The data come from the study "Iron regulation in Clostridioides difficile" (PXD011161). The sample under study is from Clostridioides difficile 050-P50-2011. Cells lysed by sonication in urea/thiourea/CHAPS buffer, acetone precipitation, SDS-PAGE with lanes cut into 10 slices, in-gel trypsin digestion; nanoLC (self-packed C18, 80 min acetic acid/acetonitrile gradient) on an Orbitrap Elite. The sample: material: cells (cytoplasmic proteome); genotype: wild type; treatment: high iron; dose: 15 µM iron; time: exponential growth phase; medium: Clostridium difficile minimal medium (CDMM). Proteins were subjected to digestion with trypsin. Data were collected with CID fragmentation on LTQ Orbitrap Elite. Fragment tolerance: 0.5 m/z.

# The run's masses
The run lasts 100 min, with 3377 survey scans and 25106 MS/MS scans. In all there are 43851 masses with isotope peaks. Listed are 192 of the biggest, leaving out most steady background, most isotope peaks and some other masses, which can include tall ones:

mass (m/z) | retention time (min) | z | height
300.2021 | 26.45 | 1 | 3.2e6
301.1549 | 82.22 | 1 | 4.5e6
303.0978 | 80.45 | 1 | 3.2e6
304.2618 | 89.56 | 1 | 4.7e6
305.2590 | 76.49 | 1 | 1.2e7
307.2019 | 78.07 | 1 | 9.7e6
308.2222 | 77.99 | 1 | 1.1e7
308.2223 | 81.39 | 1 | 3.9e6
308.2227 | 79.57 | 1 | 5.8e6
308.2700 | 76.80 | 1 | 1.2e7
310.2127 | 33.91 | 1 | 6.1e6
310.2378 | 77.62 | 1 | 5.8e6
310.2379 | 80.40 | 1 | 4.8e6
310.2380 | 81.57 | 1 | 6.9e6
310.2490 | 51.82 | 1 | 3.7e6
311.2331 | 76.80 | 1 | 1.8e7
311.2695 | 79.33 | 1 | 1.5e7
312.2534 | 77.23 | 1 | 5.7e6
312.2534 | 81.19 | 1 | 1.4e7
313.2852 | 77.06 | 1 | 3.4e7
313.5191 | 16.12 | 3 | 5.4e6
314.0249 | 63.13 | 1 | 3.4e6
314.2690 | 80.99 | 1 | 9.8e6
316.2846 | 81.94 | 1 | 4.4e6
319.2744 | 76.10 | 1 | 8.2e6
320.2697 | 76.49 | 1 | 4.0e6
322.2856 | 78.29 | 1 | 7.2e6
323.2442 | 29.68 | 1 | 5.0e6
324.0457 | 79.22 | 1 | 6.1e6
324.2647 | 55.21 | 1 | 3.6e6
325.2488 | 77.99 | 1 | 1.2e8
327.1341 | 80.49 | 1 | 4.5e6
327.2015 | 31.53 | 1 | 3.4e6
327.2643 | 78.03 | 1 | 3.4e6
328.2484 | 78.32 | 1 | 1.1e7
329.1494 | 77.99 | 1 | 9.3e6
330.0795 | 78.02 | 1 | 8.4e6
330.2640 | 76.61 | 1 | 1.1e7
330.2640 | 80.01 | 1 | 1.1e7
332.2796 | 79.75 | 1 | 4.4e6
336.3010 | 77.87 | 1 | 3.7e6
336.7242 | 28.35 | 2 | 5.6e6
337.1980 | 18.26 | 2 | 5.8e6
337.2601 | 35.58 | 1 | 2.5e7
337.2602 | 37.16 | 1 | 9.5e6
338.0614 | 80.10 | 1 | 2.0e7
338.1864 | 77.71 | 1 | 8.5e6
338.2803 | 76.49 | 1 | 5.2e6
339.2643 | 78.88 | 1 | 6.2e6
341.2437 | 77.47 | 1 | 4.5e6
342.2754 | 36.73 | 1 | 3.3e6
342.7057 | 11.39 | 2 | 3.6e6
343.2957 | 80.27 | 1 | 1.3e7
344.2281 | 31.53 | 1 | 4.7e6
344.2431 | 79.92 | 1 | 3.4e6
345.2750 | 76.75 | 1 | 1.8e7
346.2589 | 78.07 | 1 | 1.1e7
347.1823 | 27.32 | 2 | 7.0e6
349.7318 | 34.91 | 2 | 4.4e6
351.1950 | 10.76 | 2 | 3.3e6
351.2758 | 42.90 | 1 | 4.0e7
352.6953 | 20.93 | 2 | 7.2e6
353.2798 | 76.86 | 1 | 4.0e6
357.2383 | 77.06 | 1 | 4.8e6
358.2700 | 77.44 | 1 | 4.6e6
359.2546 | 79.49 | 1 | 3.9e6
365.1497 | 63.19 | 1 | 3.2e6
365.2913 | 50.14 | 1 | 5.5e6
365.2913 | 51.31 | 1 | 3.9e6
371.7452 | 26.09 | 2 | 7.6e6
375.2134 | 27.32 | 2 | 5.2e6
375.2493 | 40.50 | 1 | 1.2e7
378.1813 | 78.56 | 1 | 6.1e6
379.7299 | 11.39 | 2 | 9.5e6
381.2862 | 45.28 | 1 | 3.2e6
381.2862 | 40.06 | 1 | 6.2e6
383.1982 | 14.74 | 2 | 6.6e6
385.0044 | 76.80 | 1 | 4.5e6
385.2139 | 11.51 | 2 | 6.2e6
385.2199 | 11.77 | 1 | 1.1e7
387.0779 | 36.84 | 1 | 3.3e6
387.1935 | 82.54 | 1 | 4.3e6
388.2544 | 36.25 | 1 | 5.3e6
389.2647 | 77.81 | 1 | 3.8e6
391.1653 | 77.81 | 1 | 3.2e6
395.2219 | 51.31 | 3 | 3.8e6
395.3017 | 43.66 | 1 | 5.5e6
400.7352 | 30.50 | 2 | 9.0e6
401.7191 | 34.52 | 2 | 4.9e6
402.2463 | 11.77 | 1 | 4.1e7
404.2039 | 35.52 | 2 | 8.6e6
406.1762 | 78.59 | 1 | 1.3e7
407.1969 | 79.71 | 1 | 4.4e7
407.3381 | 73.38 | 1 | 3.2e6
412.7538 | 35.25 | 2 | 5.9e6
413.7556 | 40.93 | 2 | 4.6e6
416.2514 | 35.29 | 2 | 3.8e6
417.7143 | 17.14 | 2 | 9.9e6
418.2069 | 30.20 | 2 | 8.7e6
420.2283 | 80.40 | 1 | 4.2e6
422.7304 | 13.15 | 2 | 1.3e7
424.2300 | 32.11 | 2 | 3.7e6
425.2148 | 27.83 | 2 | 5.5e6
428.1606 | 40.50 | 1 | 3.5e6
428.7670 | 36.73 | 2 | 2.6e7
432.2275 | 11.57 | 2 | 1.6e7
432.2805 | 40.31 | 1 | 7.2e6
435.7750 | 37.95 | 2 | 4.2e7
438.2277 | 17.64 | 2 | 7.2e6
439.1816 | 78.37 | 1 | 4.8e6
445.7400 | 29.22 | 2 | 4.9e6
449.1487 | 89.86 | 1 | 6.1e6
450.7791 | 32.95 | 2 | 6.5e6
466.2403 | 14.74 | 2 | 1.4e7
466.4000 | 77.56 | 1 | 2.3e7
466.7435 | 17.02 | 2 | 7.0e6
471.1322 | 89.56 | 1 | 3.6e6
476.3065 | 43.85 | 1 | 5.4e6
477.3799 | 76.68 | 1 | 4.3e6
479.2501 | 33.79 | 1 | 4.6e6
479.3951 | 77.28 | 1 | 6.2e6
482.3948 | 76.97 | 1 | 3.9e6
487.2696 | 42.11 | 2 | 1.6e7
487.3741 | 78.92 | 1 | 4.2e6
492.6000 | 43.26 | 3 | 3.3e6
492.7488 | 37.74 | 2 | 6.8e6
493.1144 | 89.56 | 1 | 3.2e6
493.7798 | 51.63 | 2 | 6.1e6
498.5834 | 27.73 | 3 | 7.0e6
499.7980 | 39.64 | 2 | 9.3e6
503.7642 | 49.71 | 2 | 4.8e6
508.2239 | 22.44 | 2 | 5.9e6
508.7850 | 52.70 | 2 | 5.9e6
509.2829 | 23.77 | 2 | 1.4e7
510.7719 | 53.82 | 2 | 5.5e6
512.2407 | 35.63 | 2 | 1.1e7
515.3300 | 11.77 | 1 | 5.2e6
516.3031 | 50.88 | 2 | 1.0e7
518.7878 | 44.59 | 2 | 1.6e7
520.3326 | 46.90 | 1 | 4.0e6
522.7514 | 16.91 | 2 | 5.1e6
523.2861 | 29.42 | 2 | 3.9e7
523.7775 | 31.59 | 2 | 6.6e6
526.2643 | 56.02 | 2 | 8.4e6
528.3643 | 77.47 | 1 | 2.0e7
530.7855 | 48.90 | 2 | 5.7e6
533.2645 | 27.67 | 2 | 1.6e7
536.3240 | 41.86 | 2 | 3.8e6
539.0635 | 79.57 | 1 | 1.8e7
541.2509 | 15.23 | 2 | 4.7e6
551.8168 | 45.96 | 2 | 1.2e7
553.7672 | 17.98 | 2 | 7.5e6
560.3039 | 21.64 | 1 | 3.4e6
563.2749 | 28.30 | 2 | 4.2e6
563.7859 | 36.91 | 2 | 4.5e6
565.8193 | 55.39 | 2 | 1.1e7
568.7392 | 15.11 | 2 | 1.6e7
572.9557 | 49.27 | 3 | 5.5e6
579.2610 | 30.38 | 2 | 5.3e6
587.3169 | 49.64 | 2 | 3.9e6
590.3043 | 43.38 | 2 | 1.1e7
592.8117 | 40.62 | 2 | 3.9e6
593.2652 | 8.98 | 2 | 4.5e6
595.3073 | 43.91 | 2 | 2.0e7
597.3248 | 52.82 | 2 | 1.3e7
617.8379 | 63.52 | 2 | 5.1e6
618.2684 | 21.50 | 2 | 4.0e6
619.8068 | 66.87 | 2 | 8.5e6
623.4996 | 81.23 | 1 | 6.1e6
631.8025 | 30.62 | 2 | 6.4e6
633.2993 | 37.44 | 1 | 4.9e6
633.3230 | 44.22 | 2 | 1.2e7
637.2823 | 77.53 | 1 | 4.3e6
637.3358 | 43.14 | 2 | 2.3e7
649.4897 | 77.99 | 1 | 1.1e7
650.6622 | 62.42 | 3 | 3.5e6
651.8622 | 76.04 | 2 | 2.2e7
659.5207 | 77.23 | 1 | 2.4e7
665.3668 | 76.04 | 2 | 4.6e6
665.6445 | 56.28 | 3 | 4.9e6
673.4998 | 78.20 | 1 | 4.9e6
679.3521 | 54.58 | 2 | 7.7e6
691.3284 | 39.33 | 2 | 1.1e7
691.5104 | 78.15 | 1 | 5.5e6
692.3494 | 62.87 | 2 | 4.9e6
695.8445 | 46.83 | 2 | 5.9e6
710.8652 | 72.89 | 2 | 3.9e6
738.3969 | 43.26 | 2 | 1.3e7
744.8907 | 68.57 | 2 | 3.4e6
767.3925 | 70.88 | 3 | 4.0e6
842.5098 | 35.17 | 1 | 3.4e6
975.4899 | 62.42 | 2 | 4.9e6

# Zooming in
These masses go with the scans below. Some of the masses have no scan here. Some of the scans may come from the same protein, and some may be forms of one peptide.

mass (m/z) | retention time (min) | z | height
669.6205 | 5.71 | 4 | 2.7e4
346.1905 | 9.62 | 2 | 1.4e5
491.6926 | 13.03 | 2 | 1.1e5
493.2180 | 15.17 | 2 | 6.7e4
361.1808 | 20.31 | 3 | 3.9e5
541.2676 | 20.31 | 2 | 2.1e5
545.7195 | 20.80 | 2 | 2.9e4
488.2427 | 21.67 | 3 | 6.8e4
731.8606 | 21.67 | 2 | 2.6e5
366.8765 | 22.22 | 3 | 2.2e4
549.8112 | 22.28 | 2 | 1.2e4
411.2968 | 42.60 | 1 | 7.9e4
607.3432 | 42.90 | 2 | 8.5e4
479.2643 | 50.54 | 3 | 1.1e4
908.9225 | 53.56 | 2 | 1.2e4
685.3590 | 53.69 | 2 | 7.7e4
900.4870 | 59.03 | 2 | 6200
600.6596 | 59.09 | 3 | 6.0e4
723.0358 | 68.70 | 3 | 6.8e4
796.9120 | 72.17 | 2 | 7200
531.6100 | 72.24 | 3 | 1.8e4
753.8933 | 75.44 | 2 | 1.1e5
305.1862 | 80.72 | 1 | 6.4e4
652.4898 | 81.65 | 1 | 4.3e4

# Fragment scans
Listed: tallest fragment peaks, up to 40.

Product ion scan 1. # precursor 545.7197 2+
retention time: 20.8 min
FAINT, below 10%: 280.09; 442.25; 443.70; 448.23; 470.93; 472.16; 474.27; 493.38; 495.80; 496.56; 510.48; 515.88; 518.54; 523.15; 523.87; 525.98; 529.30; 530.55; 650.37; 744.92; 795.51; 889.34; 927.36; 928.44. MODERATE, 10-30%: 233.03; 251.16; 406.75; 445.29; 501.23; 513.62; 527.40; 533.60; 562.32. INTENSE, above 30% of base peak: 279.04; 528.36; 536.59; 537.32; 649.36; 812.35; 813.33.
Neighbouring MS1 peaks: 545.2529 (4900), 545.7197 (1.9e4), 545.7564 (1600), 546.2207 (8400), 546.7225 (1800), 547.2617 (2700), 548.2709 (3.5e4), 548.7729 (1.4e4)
Marked peaks: y4 at 448.23 | y5 at 562.32 | y6 at 649.36 | y7 at 812.35 | y7++ at 406.75 | b2 at 279.04 | b3 at 442.25 | y7-NH3 at 795.51 | a2 at 251.16 | a4 at 501.23 | y8 or b8-NH3 at 927.36 | precursor-H2O++ at 536.59 | y6 isotope at 650.37 | y7 isotope at 813.33
Assignment: YDYSNN[Deamidated]GEK, 0.90
Source protein: Polysaccharide deacetylase (pdaA_6, A0AB74R4C1)

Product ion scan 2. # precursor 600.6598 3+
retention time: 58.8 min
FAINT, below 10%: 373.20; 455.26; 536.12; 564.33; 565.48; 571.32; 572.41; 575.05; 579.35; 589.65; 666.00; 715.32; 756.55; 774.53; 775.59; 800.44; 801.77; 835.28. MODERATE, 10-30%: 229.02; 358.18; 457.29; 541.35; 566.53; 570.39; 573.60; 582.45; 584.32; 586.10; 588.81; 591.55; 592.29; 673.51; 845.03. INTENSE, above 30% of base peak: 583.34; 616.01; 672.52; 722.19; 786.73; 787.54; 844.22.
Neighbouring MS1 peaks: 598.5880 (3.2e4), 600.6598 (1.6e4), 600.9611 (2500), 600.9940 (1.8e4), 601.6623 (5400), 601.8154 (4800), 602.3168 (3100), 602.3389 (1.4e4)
Marked peaks: y3 at 373.20 | y10++ at 566.53 | y11++ at 616.01 | y12++ at 672.52 | y13++ at 722.19 | y14++ at 786.73 | y15++ at 844.22 | b2 at 229.02 | b3 at 358.18 | b4 at 457.29 | b5 at 570.39 | b7 at 756.55
Assignment: IDEVLVSDISIKDPEK, 0.99
Source protein: ABC transporter ATP-binding protein (BN1095_330176, A0A069AME6)

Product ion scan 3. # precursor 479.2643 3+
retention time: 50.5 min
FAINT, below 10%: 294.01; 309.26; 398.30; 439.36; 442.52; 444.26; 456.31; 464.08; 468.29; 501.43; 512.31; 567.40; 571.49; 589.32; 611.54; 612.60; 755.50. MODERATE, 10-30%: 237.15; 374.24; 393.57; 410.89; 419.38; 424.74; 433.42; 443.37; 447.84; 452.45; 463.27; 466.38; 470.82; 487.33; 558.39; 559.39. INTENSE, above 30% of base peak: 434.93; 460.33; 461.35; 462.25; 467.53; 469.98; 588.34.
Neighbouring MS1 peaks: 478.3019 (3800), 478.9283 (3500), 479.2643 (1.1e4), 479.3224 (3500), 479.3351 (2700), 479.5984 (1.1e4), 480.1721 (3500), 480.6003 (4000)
Marked peaks: y3 at 374.24 | y4 at 487.33 | y5 at 588.34 | y7++ at 433.42 | b4 at 456.31 | b8-H2O++ at 466.38 | y5 isotope at 589.32
Assignment: DKVLDNYTLLNK, 0.90
Source protein: ABC transporter ATP-binding protein (BN1095_330176, A0A069AME6)

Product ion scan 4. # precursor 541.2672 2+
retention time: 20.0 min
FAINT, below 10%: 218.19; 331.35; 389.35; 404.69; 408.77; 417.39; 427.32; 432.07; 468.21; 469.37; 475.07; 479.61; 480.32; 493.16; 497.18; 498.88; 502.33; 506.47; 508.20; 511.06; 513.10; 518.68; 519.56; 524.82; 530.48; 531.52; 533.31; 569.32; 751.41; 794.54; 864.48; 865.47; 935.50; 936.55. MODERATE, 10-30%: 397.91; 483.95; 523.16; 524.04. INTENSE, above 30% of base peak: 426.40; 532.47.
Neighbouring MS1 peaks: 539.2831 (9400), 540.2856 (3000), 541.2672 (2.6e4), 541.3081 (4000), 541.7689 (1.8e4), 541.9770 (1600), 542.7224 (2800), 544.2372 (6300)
Marked peaks: y2 at 218.19 | y3 at 331.35 | y5 at 569.32 | y7 at 794.54 | y7++ at 397.91 | y8++ at 426.40 | y9++ at 483.95 | b7 at 751.41 | b8 at 864.48 | b9 at 935.50 | precursor-H2O++ at 532.47 | b8 isotope at 865.47 | b9 isotope at 936.55
Assignment: DDGPQTHLAK, 0.99
Source protein: Phospho-N-acetylmuramoyl-pentapeptide-transferase (mraY, Q182Y8)

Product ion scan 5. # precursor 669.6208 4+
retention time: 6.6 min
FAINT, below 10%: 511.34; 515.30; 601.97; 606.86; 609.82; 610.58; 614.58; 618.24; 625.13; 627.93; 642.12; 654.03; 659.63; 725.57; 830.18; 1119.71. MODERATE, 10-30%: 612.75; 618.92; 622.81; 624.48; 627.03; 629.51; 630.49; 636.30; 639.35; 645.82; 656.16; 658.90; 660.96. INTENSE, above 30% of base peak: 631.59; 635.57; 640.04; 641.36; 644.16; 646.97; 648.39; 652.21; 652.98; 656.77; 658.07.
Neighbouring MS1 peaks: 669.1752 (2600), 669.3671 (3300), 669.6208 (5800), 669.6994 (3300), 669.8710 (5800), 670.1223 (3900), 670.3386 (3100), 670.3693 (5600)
Marked peaks: none made
Assignment: unidentified

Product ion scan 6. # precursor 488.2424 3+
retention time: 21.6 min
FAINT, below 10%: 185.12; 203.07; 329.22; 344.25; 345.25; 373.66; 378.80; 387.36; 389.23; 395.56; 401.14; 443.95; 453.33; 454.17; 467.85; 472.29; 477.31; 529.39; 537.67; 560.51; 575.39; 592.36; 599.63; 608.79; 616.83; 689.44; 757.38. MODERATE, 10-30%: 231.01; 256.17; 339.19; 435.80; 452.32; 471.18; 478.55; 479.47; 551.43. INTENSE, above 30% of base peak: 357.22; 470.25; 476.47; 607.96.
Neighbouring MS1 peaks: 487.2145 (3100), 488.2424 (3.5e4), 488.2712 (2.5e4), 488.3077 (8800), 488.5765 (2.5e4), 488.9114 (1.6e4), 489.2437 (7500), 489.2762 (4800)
Marked peaks: y4 at 389.23 | y5 at 476.47 | y6 at 575.39 | y7 at 689.44 | y12++ at 560.51 | y13++ at 616.83 | b2 at 231.01 | b3 at 344.25 | y12-H2O++ at 551.43 | y13-H2O++ at 607.96 | b8-NH3 at 757.38 | b8-H2O++ at 378.80 | b9-H2O++ at 435.80 | a2 at 203.07 | y5 isotope at 477.31
Assignment: TEISQGGTNVSGGQK, 0.99
Source protein: ABC transporter ATP-binding protein (BN1095_330176, A0A069AME6)

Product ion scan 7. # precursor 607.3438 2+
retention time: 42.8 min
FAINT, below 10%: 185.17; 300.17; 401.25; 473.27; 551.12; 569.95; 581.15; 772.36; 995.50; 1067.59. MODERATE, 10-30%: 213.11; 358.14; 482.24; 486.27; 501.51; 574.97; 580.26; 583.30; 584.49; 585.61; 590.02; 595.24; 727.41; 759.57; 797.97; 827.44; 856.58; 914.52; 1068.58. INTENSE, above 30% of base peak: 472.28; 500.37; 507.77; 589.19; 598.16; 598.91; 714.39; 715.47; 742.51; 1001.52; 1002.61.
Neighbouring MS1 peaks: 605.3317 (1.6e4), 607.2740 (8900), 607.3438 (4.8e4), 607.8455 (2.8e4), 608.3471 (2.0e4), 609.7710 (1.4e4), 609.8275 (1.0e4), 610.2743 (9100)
Marked peaks: y3 at 358.14 | y4 at 472.28 | y6 at 714.39 | y7 at 827.44 | y8 at 914.52 | y9 at 1001.52 | y10++ at 551.12 | b2 at 213.11 | b3 at 300.17 | b5 at 500.37 | b7 at 742.51 | b8 at 856.58 | b10 at 1067.59 | y5-H2O at 583.30 | b5-H2O at 482.24 | a2 at 185.17 | precursor-H2O++ at 598.16 | y4 isotope at 473.27 | y6 isotope at 715.47 | y9 isotope at 1002.61
Assignment: LVSSLIENPNK, 0.99
Source protein: Membrane protein (SAMEA1710456_00636, A0AAX3GWJ7)

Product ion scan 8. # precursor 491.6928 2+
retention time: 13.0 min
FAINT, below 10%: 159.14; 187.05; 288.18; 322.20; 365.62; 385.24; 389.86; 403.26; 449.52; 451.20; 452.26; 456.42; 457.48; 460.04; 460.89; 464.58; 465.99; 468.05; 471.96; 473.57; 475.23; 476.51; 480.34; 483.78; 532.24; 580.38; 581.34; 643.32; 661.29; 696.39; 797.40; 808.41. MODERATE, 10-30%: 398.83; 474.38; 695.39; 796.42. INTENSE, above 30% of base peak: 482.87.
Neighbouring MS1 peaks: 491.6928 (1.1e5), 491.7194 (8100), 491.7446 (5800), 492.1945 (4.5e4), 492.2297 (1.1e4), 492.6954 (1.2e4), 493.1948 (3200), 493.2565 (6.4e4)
Marked peaks: y3 at 451.20 | y4 at 580.38 | y5 at 695.39 | y6 at 796.42 | y6++ at 398.83 | b2 at 187.05 | b3 at 288.18 | y6-H2O++ at 389.86 | precursor-H2O++ at 482.87 | y3 isotope at 452.26 | y4 isotope at 581.34 | y5 isotope at 696.39 | y6 isotope at 797.40
Assignment: DATDEEM[Oxidation]R, 0.99
Source protein: ABC transporter ATP-binding protein (BN1095_330176, A0A069AME6)

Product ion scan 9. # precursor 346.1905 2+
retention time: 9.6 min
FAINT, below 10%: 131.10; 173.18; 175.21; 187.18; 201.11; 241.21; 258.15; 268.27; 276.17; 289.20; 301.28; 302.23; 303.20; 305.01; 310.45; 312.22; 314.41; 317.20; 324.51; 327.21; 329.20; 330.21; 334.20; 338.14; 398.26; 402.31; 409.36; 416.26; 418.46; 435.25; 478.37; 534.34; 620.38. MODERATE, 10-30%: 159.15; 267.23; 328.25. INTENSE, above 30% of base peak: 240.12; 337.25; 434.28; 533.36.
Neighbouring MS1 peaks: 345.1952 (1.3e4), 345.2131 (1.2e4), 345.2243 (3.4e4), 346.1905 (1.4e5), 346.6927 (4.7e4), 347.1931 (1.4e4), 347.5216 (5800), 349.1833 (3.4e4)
Marked peaks: y1 at 175.21 | y2 at 276.17 | y4 at 434.28 | y5 at 533.36 | y5++ at 267.23 | y6 at 620.38 | b2 at 159.15 | b3 at 258.15 | b3-H2O at 240.12 | b4-H2O at 327.21 | b5-H2O at 398.26 | a2 at 131.10 | a4 at 317.20 | precursor-H2O++ at 337.25 | y4 isotope at 435.25 | y5 isotope at 534.34
Assignment: ASVSATR, 0.99
Source protein: ABC transporter ATP-binding protein (BN1095_330176, A0A069AME6)

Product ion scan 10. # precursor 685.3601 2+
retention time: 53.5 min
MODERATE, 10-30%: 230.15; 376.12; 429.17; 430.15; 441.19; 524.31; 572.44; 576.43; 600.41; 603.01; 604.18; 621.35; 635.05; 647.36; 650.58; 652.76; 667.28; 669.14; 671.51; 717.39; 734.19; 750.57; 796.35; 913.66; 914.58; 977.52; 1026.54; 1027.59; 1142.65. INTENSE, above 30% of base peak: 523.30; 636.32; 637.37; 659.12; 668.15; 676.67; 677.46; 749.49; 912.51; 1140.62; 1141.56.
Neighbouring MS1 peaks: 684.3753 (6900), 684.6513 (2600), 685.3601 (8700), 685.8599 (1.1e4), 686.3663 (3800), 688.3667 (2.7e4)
Marked peaks: y4 at 376.12 | y5 at 523.30 | y6 at 636.32 | y7 at 749.49 | y8 at 912.51 | y9 at 1026.54 | y10 at 1140.62 | y11++ at 635.05 | b2 at 230.15 | b5 at 621.35 | b4-NH3 at 441.19 | b5-NH3 at 604.18 | b6-NH3 at 717.39 | b8-NH3 at 977.52 | a4 at 430.15 | precursor-H2O++ at 676.67 | y5 isotope at 524.31 | y6 isotope at 637.37 | y7 isotope at 750.57 | y9 isotope at 1027.59 | y10 isotope at 1141.56
Assignment: TQNNYILFTGAK, 0.99
Source protein: ABC transporter ATP-binding protein (BN1095_330176, A0A069AME6)

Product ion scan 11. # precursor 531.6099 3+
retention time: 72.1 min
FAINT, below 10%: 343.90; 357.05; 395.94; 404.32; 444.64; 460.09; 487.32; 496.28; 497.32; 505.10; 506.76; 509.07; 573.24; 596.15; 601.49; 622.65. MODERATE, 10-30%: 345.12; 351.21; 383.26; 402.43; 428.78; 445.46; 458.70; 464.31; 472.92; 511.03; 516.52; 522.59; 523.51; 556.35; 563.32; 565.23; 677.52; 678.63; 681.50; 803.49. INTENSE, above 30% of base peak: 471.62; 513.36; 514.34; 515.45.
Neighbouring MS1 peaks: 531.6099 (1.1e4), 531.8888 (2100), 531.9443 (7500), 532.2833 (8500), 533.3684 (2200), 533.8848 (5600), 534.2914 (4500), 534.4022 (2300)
Marked peaks: y3 at 351.21 | y4 at 464.31 | y5 at 563.32 | y6 at 677.52 | y7++ at 395.94 | y9++ at 511.03 | b4 at 460.09 | b5 at 573.24 | b7++ at 402.43 | b8++ at 458.70 | b10++ at 565.23 | b9-H2O++ at 506.76 | b10-H2O++ or b5-NH3 at 556.35 | y6 isotope at 678.63
Assignment: DKDTIDDLNVIFGK, 0.99
Source protein: ABC transporter ATP-binding protein (BN1095_330176, A0A069AME6)

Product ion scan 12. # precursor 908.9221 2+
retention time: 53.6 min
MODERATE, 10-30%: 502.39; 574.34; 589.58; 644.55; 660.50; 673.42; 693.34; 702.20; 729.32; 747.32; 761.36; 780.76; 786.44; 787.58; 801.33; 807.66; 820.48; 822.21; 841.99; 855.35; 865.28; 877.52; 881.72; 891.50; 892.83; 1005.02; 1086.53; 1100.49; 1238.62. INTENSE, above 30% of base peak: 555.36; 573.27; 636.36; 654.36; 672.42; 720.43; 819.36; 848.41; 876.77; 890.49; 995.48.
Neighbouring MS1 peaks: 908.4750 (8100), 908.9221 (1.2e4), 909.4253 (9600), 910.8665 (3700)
Marked peaks: y4 at 502.39 | y7 at 761.36 | y8 at 848.41 | y9 at 995.48 | y11 at 1238.62 | y15++ at 865.28 | b7 at 822.21 | y12++ or b6 at 693.34
Assignment: SNTEM[Oxidation]NEFSTASLITR, 0.99
Source protein: ABC transporter ATP-binding protein (BN1095_330176, A0A069AME6)

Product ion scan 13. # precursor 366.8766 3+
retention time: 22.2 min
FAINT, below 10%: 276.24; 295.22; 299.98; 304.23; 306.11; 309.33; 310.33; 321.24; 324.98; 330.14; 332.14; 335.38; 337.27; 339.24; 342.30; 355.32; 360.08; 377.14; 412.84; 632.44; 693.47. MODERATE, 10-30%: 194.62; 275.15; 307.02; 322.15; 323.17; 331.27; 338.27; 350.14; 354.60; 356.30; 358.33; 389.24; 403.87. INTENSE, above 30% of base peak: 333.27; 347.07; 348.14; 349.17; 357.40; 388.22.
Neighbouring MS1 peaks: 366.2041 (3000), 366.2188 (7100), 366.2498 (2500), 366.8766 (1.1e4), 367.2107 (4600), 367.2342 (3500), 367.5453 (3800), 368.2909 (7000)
Marked peaks: y3 at 275.15 | y4 at 388.22 | y4++ at 194.62 | b6++ at 356.30 | b7-H2O++ at 403.87 | y4 isotope at 389.24
Assignment: EKNEPIIGAK, 0.90
Source protein: Polysaccharide deacetylase (pdaA_6, A0AB74R4C1)

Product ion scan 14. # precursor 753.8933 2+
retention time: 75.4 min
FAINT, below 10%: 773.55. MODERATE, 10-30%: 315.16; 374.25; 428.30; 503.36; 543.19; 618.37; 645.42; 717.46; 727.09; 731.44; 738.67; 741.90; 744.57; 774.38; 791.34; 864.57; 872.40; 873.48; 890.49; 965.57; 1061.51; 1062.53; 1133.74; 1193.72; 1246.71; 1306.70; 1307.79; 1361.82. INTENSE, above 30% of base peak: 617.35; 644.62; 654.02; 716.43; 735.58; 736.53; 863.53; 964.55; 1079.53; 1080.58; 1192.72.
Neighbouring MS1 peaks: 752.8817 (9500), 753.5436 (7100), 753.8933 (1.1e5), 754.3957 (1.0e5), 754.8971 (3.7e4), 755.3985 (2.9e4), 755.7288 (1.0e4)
Marked peaks: y3 at 374.25 | y4 at 503.36 | y5 at 617.35 | y6 at 716.43 | y7 at 863.53 | y8 at 964.55 | y9 at 1079.53 | y10 at 1192.72 | y11 at 1306.70 | y11++ at 654.02 | b3 at 315.16 | b4 at 428.30 | b5 at 543.19 | b7 at 791.34 | b8 at 890.49 | b10 at 1133.74 | b11 at 1246.71 | y9-H2O at 1061.51 | b7-NH3 at 774.38 | b8-H2O at 872.40 | b8-NH3 at 873.48 | y5 isotope at 618.37 | y6 isotope at 717.46 | y7 isotope at 864.57 | y8 isotope at 965.57 | y9 isotope at 1080.58 | y10 isotope at 1193.72 | y11 isotope at 1307.79
Assignment: SLNLDTFVNELNK, 0.99
Source protein: Polysaccharide deacetylase (pdaA_6, A0AB74R4C1)

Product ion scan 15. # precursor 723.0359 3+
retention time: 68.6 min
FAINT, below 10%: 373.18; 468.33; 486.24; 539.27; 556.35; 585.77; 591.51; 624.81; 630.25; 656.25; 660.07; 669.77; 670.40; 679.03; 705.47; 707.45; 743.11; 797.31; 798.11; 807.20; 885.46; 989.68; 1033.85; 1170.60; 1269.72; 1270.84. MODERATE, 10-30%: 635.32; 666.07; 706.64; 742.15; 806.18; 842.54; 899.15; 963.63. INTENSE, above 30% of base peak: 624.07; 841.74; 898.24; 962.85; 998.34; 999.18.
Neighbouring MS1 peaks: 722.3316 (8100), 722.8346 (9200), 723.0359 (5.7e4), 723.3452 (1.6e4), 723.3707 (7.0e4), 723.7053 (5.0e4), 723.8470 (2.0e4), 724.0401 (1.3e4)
Marked peaks: y12++ at 706.64 | y13++ at 742.15 | y14++ at 806.18 | y15++ at 841.74 | y16++ at 898.24 | y17++ at 962.85 | y18++ at 998.34 | y18+++ at 666.07 | y19++ at 1033.85 | b4 at 373.18 | b5 at 486.24 | b12++ at 624.07 | b5-H2O at 468.33 | b6-H2O at 539.27
Assignment: TAAEIAQATEFIDSKPEAFK, 0.99
Source protein: ABC transporter ATP-binding protein (BN1095_330176, A0A069AME6)

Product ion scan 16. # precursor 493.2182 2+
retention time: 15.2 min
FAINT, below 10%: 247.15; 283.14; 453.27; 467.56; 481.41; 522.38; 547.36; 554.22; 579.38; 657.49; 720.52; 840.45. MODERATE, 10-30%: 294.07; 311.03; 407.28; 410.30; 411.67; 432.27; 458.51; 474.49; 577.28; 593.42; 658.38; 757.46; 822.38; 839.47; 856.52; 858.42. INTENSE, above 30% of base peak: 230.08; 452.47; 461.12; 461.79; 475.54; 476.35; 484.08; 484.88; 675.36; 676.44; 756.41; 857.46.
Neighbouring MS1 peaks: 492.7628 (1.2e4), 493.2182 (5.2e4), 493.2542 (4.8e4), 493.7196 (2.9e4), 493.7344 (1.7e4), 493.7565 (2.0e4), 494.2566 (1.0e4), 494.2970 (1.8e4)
Marked peaks: y4 at 432.27 | y5 at 547.36 | y6 at 675.36 | y7 at 822.38 | y7++ at 411.67 | b2 at 311.03 | b4 at 554.22 | b7 at 839.47 | a2 at 283.14 | precursor-H2O++ at 484.08 | y6 isotope at 676.44 | b7 isotope at 840.45
Assignment: YM[Oxidation]QDEGVK, 0.99
Source protein: Membrane protein (SAMEA1710456_00636, A0AAX3GWJ7)

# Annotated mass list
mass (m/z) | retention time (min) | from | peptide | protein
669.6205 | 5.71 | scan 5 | unknown | -
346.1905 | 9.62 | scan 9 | ASVSATR | ABC transporter ATP-binding protein (A0A069AME6)
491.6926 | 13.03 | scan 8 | DATDEEM[Oxidation]R | ABC transporter ATP-binding protein (A0A069AME6)
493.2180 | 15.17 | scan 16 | YM[Oxidation]QDEGVK | Membrane protein (A0AAX3GWJ7)
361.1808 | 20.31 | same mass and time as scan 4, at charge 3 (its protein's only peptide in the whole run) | DDGPQTHLAK | mraY (rests on one peptide)
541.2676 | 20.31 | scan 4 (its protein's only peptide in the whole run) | DDGPQTHLAK | mraY (rests on one peptide)
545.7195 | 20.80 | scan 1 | YDYSNN[Deamidated]GEK | Polysaccharide deacetylase (A0AB74R4C1)
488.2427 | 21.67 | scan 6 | TEISQGGTNVSGGQK | ABC transporter ATP-binding protein (A0A069AME6)
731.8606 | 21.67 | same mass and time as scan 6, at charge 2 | TEISQGGTNVSGGQK | ABC transporter ATP-binding protein (A0A069AME6)
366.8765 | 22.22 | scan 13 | EKNEPIIGAK | Polysaccharide deacetylase (A0AB74R4C1)
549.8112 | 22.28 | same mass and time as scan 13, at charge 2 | EKNEPIIGAK | Polysaccharide deacetylase (A0AB74R4C1)
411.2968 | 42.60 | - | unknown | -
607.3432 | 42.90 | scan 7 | LVSSLIENPNK | Membrane protein (A0AAX3GWJ7)
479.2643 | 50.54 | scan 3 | DKVLDNYTLLNK | ABC transporter ATP-binding protein (A0A069AME6)
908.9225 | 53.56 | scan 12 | SNTEM[Oxidation]NEFSTASLITR | ABC transporter ATP-binding protein (A0A069AME6)
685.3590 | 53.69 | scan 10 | TQNNYILFTGAK | ABC transporter ATP-binding protein (A0A069AME6)
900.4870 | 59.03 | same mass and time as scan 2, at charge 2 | IDEVLVSDISIKDPEK | ABC transporter ATP-binding protein (A0A069AME6)
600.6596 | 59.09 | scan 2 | IDEVLVSDISIKDPEK | ABC transporter ATP-binding protein (A0A069AME6)
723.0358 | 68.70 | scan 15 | TAAEIAQATEFIDSKPEAFK | ABC transporter ATP-binding protein (A0A069AME6)
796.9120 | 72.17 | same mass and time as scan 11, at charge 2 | DKDTIDDLNVIFGK | ABC transporter ATP-binding protein (A0A069AME6)
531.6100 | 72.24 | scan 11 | DKDTIDDLNVIFGK | ABC transporter ATP-binding protein (A0A069AME6)
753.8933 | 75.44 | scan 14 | SLNLDTFVNELNK | Polysaccharide deacetylase (A0AB74R4C1)
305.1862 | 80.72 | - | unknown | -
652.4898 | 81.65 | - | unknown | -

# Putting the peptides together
- Scans 1, 13 and 14: 3 peptides of Polysaccharide deacetylase (pdaA_6, A0AB74R4C1). These scans cover residues 56-65, 86-94 and 168-180 of its 293 residues.
- Scans 2, 3, 6, 8, 9, 10, 11, 12 and 15: 9 peptides of ABC transporter ATP-binding protein (BN1095_330176, A0A069AME6). These scans cover residues 75-86, 111-124, 215-226, 268-283, 467-489 and 604-646 of its 748 residues.
- Scans 7 and 16: 2 peptides of Membrane protein (SAMEA1710456_00636, A0AAX3GWJ7). These scans cover residues 41-48 and 52-62 of its 417 residues.